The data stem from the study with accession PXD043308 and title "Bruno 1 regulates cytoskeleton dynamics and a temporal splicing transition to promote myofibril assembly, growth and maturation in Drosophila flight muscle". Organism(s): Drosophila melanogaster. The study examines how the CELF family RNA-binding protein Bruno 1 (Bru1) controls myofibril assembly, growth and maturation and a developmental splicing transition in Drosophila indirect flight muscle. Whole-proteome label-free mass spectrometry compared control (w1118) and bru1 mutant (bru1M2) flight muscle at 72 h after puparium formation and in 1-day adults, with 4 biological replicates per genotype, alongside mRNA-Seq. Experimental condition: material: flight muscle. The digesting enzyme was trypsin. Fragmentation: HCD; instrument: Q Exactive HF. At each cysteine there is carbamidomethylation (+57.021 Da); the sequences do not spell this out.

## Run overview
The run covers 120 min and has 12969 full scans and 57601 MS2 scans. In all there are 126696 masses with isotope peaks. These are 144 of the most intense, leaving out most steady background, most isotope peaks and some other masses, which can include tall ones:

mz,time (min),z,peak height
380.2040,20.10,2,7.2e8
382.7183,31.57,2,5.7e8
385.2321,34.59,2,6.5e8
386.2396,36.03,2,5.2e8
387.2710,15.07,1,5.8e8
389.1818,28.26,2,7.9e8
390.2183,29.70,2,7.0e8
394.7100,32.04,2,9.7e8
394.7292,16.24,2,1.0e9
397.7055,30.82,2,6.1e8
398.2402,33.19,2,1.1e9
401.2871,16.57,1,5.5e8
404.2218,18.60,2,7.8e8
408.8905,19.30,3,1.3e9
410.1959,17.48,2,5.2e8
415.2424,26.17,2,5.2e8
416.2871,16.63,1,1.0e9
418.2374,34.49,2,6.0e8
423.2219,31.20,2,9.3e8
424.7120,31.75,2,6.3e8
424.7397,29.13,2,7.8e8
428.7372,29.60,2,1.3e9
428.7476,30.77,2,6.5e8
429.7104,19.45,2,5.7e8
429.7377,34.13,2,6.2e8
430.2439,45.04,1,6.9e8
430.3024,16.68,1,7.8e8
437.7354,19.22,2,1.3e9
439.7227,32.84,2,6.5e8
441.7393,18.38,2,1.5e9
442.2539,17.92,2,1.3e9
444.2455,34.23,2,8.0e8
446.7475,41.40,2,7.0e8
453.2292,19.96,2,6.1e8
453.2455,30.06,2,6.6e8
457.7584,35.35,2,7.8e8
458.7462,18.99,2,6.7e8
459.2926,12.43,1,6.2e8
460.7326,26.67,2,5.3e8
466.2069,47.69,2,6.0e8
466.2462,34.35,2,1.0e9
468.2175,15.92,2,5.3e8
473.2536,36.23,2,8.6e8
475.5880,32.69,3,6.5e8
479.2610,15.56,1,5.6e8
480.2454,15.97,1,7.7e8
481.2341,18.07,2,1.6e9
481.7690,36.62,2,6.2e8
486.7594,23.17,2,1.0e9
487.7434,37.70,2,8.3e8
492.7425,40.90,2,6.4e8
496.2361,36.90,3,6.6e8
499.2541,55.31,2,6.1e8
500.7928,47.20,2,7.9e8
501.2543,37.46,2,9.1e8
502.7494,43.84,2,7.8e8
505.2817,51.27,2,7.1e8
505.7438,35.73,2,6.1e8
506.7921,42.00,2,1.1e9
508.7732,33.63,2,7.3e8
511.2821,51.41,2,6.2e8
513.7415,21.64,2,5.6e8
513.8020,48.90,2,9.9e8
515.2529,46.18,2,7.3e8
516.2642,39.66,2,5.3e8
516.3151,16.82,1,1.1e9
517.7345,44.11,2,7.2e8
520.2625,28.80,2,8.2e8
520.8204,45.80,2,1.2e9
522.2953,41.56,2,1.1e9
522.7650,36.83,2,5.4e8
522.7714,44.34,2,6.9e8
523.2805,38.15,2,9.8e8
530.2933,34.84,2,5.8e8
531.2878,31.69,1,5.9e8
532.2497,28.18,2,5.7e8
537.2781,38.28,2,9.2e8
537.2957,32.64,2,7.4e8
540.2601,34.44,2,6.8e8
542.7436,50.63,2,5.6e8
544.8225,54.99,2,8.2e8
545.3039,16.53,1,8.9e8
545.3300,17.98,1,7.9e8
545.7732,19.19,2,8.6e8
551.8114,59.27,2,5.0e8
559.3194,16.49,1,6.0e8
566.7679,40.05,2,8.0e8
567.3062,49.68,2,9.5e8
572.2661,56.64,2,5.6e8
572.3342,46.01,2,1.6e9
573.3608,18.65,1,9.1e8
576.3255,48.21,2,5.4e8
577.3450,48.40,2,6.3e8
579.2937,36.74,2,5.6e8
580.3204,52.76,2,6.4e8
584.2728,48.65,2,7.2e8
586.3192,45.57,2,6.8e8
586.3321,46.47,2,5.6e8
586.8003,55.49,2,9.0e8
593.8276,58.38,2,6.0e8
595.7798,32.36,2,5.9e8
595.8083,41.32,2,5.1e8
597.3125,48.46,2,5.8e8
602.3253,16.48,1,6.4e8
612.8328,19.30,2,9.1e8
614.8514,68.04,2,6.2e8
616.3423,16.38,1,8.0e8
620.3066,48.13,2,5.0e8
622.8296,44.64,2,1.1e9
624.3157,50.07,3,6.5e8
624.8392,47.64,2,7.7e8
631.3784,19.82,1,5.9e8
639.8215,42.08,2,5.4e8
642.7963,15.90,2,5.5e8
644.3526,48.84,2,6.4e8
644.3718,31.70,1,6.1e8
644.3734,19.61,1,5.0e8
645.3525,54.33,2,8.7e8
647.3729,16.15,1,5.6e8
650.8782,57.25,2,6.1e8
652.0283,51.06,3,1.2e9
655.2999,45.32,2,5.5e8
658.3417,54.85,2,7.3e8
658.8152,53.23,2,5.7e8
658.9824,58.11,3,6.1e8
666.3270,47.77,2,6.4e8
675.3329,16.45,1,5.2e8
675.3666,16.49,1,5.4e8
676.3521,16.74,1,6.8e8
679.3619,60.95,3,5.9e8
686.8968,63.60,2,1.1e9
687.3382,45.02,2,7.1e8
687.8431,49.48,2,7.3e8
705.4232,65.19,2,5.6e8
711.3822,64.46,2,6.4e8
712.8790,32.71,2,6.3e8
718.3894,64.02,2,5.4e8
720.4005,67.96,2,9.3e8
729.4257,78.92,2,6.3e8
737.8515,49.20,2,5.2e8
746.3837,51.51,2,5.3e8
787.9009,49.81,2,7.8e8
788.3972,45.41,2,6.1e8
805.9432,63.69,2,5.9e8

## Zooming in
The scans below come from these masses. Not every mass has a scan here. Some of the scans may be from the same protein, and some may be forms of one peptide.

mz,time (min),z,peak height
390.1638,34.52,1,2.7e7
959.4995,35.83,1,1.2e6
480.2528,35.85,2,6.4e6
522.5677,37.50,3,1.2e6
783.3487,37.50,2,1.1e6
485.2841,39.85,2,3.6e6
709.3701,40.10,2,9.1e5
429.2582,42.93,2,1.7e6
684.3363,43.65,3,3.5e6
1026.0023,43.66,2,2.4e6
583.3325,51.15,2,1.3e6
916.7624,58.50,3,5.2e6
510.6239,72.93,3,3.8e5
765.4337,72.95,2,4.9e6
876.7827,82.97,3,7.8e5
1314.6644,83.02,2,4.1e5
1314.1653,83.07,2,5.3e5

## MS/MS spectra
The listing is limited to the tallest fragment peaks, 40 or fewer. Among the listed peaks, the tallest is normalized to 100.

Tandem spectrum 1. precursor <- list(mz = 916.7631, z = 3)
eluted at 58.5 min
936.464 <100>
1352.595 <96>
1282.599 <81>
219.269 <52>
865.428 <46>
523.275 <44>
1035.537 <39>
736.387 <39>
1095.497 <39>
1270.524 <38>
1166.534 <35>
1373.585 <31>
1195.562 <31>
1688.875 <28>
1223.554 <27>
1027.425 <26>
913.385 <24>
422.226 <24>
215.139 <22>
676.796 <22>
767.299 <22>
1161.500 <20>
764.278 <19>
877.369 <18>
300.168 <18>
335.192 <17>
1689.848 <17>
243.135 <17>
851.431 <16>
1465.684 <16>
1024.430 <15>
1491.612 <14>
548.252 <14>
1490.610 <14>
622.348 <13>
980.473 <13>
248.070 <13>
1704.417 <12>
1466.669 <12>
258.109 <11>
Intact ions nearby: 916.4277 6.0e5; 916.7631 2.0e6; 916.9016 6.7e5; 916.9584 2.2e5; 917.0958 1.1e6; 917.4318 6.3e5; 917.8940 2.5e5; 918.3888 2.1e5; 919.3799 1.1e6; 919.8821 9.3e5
What it could be:
1. LVIHDASDEDAGEISCVAENVTSSTK via the M+1 peak (prob. 0.99)
From: Titin (sls, Q9I7U4)
What each peak is:
  215.14 int(EI-CO)
  243.14 int(EI)
  248.07 int(SC)
  258.11 int(AGE)
  335.19 y(3)
  422.23 y(4)
  523.28 y(5)
  548.25 b(10)(2+)
  622.35 y(6)
  676.80 b(13)(2+)
  851.43 b(8)
  865.43 y(8)
  936.46 y(9)
  980.47 b(9)
  1035.54 y(10)
  1095.50 b(10)
  1166.53 b(11)
  1195.56 y(11)
  1223.55 b(12)
  1282.60 y(12)
  1352.60 b(13)
  1465.68 b(14)

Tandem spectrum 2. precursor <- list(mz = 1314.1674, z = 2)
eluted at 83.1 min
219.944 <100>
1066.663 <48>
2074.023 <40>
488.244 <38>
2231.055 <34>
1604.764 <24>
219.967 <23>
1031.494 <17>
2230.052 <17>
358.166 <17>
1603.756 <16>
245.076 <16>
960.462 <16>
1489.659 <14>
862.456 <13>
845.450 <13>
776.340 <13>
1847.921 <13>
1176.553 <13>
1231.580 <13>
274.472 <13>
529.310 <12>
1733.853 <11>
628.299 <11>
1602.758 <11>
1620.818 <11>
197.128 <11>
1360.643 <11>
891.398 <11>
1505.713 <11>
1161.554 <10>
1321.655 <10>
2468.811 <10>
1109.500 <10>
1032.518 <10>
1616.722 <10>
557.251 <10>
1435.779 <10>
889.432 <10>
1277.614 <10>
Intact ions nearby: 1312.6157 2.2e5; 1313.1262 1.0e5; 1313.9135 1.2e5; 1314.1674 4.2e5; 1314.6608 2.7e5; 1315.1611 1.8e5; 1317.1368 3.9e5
What it could be:
1. VSGNPVPEVQWLFNNTPLFPSER (prob. 0.90)
From: Titin (sls, Q9I7U4)
What each peak is:
  358.17 b(4)
  488.24 y(4)
  845.45 y(7)
  1176.55 b(11)-NH3
  1321.66 y(11)
  1620.82 y(13)
  1847.92 y(15)
  2074.02 y(17)

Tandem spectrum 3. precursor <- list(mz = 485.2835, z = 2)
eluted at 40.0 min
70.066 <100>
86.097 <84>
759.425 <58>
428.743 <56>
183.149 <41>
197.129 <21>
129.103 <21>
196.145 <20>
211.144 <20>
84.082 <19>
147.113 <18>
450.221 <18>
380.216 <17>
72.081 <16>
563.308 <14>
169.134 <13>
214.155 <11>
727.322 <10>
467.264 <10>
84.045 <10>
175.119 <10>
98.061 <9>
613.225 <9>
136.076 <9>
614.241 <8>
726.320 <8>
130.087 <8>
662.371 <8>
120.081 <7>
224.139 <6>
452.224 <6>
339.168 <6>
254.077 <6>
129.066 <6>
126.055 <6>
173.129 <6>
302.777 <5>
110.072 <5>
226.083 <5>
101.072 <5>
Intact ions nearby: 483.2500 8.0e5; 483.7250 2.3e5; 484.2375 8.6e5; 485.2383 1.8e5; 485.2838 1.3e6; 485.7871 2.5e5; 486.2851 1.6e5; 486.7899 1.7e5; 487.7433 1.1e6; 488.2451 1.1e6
What it could be:
1. LPPVITSDK (prob. 0.99)
From: Titin (sls, Q9I7U4)
What each peak is:
  70.07 P immonium
  72.08 V immonium
  84.08 K-NH3 immonium
  86.10 L/I immonium
  129.10 y(1)-H2O
  130.09 y(1)-NH3
  147.11 y(1)
  169.13 int(PV-CO)
  183.15 a(2)
  197.13 int(PV)
  211.14 b(2)
  380.22 y(7)(2+)
  428.74 y(8)(2+)
  450.22 y(4)
  563.31 y(5)
  662.37 y(6)
  759.43 y(7)

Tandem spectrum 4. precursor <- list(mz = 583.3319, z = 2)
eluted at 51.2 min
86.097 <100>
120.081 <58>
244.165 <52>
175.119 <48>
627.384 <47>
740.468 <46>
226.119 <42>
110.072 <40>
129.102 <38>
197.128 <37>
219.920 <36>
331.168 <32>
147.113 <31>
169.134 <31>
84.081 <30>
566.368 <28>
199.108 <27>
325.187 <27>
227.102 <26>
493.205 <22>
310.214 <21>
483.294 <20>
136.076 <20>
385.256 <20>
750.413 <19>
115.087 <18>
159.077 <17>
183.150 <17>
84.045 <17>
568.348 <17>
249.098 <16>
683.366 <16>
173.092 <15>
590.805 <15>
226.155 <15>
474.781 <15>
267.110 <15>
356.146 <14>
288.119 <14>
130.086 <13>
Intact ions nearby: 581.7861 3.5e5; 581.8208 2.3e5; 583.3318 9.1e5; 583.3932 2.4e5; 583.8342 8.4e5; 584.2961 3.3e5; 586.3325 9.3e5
What it could be:
1. EAPQILEPLR (prob. 0.98)
From: Titin (sls, Q9I7U4)
What each peak is:
  84.05 E-H2O immonium
  86.10 L/I immonium
  173.09 a(2)
  175.12 y(1)
  385.26 y(3)
  474.78 y(8)-NH3(2+)
  483.29 y(8)(2+)
  627.38 y(5)
  740.47 y(6)

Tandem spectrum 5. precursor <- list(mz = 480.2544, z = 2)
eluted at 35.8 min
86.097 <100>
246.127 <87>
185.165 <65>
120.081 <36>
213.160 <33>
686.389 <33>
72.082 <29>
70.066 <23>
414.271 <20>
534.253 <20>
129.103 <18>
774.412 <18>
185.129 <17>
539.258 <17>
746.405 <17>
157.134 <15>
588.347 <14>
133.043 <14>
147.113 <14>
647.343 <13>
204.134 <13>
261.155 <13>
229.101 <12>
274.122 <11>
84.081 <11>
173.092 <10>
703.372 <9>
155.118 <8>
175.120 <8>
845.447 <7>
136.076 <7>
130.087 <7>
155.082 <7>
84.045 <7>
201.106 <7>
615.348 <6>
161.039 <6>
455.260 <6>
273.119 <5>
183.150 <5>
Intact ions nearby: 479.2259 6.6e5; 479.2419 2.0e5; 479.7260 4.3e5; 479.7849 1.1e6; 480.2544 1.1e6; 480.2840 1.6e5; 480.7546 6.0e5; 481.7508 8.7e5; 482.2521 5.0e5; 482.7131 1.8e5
What it could be:
1. CIASNPIGK (prob. 0.99)
From: Titin (sls, Q9I7U4)
What each peak is:
  70.07 P immonium
  84.08 K-NH3 immonium
  86.10 L/I immonium
  129.10 y(1)-H2O
  130.09 y(1)-NH3
  133.04 a(1)
  147.11 y(1)
  157.13 int(IA-CO)
  185.13 int(IA)
  204.13 y(2)
  246.13 a(2)
  273.12 int(ASN)
  274.12 b(2)
  414.27 y(4)
  615.35 y(6)
  686.39 y(7)

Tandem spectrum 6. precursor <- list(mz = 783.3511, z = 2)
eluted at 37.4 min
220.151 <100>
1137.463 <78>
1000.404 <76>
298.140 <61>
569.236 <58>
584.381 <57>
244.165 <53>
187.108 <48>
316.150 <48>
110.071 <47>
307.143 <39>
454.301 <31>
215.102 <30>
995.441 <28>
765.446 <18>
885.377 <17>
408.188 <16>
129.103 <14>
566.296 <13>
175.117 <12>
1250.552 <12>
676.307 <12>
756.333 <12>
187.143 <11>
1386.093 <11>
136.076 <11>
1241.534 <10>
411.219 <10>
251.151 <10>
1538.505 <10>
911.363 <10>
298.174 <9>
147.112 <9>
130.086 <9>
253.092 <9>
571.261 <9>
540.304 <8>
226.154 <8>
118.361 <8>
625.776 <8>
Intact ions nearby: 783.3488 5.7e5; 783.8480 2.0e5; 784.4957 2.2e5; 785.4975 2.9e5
What it could be:
1. DVTIHDEGQYTCK (prob. 0.99)
From: Titin (sls, Q9I7U4)
What each peak is:
  110.07 H immonium
  129.10 y(1)-H2O
  130.09 y(1)-NH3
  136.08 Y immonium
  147.11 y(1)
  187.11 a(2)
  215.10 b(2)
  251.15 int(IH)
  253.09 int(HD)
  298.14 b(3)-H2O
  307.14 y(2)
  316.15 b(3)
  408.19 y(3)
  411.22 b(4)-H2O
  566.30 b(5)
  569.24 y(9)(2+)
  571.26 y(4)
  625.78 y(10)(2+)
  676.31 y(11)(2+)
  756.33 y(6)
  885.38 y(7)
  995.44 b(9)
  1000.40 y(8)
  1137.46 y(9)
  1241.53 b(11)-H2O
  1250.55 y(10)

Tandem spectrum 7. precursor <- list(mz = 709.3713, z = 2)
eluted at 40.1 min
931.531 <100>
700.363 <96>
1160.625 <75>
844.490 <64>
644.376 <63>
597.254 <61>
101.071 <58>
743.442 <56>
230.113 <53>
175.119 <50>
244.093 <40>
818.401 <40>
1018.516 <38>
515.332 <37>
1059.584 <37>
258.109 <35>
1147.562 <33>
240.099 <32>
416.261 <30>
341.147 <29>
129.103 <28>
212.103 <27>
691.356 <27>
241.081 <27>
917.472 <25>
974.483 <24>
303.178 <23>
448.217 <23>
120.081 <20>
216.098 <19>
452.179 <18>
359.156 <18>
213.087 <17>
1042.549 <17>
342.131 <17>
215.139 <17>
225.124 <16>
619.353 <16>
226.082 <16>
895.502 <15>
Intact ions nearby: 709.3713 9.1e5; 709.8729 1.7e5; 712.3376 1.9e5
What it could be:
1. QETQSTVEVLQR (prob. 0.99)
From: Titin (sls, Q9I7U4)
What each peak is:
  101.07 a(1)
  175.12 y(1)
  216.10 int(QS)
  230.11 a(2)
  240.10 b(2)-H2O
  241.08 b(2)-NH3
  258.11 b(2)
  303.18 y(2)
  341.15 b(3)-H2O
  342.13 b(3)-NH3
  359.16 b(3)
  416.26 y(3)
  515.33 y(4)
  644.38 y(5)
  700.36 precursor-H2O(2+)
  743.44 y(6)
  844.49 y(7)
  1042.55 y(9)-NH3
  1059.58 y(9)
  1160.63 y(10)
Apparently also in the isolation window: AAQETVQELGSER, charge 2, m/z 709.35; its peaks: y(4) 448.22, y(7) 818.40, y(8) 917.47, y(9) 1018.52, y(10) 1147.56

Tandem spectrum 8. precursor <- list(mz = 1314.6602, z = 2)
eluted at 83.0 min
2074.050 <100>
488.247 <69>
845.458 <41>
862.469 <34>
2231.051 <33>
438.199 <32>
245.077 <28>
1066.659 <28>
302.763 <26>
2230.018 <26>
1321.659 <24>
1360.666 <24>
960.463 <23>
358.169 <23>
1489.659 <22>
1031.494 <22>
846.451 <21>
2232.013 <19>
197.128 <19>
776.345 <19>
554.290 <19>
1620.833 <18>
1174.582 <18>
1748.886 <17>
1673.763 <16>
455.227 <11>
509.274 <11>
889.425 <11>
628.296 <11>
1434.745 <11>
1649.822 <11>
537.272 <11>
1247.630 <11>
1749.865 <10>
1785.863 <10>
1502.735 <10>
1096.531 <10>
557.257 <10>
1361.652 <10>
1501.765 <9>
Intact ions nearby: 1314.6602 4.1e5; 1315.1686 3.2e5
What it could be:
1. VSGNPVPEVQWLFNNTPLFPSER via the M+1 peak (prob. 0.85)
2. something unlisted (prob. 0.15)
From: Titin (sls, Q9I7U4)
What each peak is:
  197.13 int(PV)
  358.17 b(4)
  438.20 b(5)-NH3
  455.23 b(5)
  488.25 y(4)
  537.27 b(6)-NH3
  554.29 b(6)
  845.46 y(7)
  1174.58 y(10)
  1321.66 y(11)
  1434.75 y(12)
  1620.83 y(13)
  1748.89 y(14)
  2074.05 y(17)

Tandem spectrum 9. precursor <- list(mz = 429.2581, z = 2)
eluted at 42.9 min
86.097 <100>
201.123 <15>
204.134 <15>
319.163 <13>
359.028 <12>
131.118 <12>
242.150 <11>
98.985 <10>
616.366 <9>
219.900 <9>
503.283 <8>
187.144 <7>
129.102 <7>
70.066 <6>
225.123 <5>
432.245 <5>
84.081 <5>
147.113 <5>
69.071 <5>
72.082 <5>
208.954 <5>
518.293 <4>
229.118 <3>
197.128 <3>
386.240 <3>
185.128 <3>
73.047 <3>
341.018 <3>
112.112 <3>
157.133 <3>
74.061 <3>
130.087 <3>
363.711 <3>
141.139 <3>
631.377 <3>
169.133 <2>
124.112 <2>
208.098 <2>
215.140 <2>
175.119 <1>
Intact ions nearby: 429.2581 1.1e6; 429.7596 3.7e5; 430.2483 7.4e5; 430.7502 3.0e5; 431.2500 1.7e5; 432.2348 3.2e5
What it could be:
1. IQLAIDGK (prob. 0.99)
From: Titin (sls, Q9I7U4)
What each peak is:
  84.08 K-NH3 immonium
  86.10 L/I immonium
  129.10 y(1)-H2O
  130.09 y(1)-NH3
  147.11 y(1)
  157.13 int(LA-CO)
  185.13 int(LA)
  201.12 int(ID-CO)
  204.13 y(2)
  225.12 b(2)-NH3
  229.12 int(ID)
  242.15 b(2)
  319.16 y(3)
  363.71 y(7)-H2O(2+)
  432.25 y(4)
  503.28 y(5)
  616.37 y(6)

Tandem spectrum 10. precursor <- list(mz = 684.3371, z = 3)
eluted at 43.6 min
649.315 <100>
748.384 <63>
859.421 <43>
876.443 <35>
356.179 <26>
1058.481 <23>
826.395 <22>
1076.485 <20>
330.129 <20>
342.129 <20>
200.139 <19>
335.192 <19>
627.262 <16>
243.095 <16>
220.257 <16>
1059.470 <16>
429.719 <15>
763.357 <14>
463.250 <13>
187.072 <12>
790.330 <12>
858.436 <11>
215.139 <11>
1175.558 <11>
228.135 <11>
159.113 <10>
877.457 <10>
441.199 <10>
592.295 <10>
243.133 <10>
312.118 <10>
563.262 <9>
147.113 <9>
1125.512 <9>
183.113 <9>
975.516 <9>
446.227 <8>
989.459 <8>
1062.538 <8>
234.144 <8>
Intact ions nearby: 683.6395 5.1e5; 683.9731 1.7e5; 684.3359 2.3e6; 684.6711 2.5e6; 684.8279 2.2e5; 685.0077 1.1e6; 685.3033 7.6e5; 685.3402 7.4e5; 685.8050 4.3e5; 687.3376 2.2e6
What it could be:
1. AKPEDVGEYSVQVGEQTSK (prob. 0.99)
From: Titin (sls, Q9I7U4)
What each peak is:
  147.11 y(1)
  183.11 b(2)-NH3
  187.07 int(GE)
  200.14 b(2)
  228.14 int(VQ)
  234.14 y(2)
  335.19 y(3)
  342.13 int(PED)
  429.72 y(8)-H2O(2+)
  441.20 int(PEDV)
  446.23 y(4)-NH3
  463.25 y(4)
  592.30 y(5)
  627.26 int(PEDVGE)
  649.32 y(6)
  748.38 y(7)
  826.40 b(8)
  858.44 y(8)-H2O
  859.42 y(8)-NH3
  876.44 y(8)
  975.52 y(9)
  989.46 b(9)
  1058.48 b(10)-H2O
  1059.47 b(10)-NH3
  1062.54 y(10)
  1076.49 b(10)
  1175.56 b(11)

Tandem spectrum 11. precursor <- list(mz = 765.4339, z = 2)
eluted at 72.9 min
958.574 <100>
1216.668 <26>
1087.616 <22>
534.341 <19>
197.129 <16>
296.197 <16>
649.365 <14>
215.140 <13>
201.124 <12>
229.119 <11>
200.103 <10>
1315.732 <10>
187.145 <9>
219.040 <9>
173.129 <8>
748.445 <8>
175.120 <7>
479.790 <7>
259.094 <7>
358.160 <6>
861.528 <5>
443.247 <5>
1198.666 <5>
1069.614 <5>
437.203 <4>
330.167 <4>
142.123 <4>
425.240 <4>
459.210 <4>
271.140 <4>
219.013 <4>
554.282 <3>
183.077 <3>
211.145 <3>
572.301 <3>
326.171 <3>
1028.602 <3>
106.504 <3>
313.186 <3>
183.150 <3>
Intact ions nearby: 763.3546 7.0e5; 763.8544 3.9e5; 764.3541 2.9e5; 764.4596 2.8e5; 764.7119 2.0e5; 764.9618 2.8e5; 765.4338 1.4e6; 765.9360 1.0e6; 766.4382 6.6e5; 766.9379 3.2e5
What it could be:
1. LTVEEPLVDFVIR (prob. 0.99)
From: Titin (sls, Q9I7U4)
What each peak is:
  173.13 int(TV-CO)
  175.12 y(1)
  183.15 int(PL-CO)
  187.15 a(2)
  197.13 b(2)-H2O
  201.12 int(TV)
  211.15 int(PL)
  215.14 b(2)
  229.12 int(VE)
  259.09 int(EE)
  296.20 b(3)-H2O
  330.17 int(TVE)
  358.16 int(VEE)
  425.24 b(4)-H2O
  443.25 b(4)
  459.21 int(TVEE)
  479.79 y(8)(2+)
  534.34 y(4)
  554.28 b(5)-H2O
  572.30 b(5)
  649.37 y(5)
  748.45 y(6)
  861.53 y(7)
  958.57 y(8)
  1069.61 y(9)-H2O
  1087.62 y(9)
  1198.67 y(10)-H2O
  1216.67 y(10)
  1315.73 y(11)

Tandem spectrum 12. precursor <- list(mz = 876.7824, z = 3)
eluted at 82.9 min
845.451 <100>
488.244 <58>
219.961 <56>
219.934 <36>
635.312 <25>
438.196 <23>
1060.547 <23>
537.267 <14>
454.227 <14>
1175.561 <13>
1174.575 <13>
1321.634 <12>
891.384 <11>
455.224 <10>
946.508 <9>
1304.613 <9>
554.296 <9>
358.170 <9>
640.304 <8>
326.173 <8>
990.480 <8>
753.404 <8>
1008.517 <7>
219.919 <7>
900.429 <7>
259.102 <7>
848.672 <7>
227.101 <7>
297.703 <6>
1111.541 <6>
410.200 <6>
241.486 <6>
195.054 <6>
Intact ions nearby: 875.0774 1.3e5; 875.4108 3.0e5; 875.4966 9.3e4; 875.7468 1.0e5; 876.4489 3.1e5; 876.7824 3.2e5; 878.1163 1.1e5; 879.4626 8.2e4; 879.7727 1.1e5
What it could be:
1. VSGNPVPEVQWLFNNTPLFPSER via the M+1 peak (prob. 0.90)
From: Titin (sls, Q9I7U4)
What each peak is:
  227.10 int(PE)
  259.10 int(SGN)
  358.17 b(4)
  438.20 b(5)-NH3
  454.23 int(PEVQ)
  455.22 b(5)
  488.24 y(4)
  537.27 b(6)-NH3
  554.30 b(6)
  635.31 y(5)
  640.30 int(PEVQW)
  845.45 y(7)
  946.51 y(8)
  990.48 b(10)-NH3
  1060.55 y(9)
  1174.58 y(10)
  1304.61 y(11)-NH3
  1321.63 y(11)

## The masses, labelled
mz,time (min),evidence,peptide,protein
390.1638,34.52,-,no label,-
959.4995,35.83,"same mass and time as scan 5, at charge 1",CIASNPIGK,sls
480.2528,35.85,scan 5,CIASNPIGK,sls
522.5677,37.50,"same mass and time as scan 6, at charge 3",DVTIHDEGQYTCK,sls
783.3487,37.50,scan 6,DVTIHDEGQYTCK,sls
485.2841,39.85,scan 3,LPPVITSDK,sls
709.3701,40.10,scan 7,QETQSTVEVLQR,sls
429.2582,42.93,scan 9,IQLAIDGK,sls
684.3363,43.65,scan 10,AKPEDVGEYSVQVGEQTSK,sls
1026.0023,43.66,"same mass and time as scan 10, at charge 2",AKPEDVGEYSVQVGEQTSK,sls
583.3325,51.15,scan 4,EAPQILEPLR,sls
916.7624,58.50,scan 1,LVIHDASDEDAGEISCVAENVTSSTK via the M+1 peak,sls
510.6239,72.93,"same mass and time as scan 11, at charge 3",LTVEEPLVDFVIR,sls
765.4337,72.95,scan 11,LTVEEPLVDFVIR,sls
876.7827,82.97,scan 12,VSGNPVPEVQWLFNNTPLFPSER via the M+1 peak,sls
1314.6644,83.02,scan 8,VSGNPVPEVQWLFNNTPLFPSER via the M+1 peak,sls
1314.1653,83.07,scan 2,VSGNPVPEVQWLFNNTPLFPSER,sls

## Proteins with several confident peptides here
- Scans 1, 2, 3, 4, 5, 6, 7, 8, 9, 10, 11 and 12: 10 peptides of Titin (sls, Q9I7U4). These scans cover residues 16726-16735, 16846-16868, 16896-16904, 16994-17005, 17068-17080, 17142-17149, 17158-17176, 17179-17191, 17243-17268 and 17276-17284 of its 18141 residues.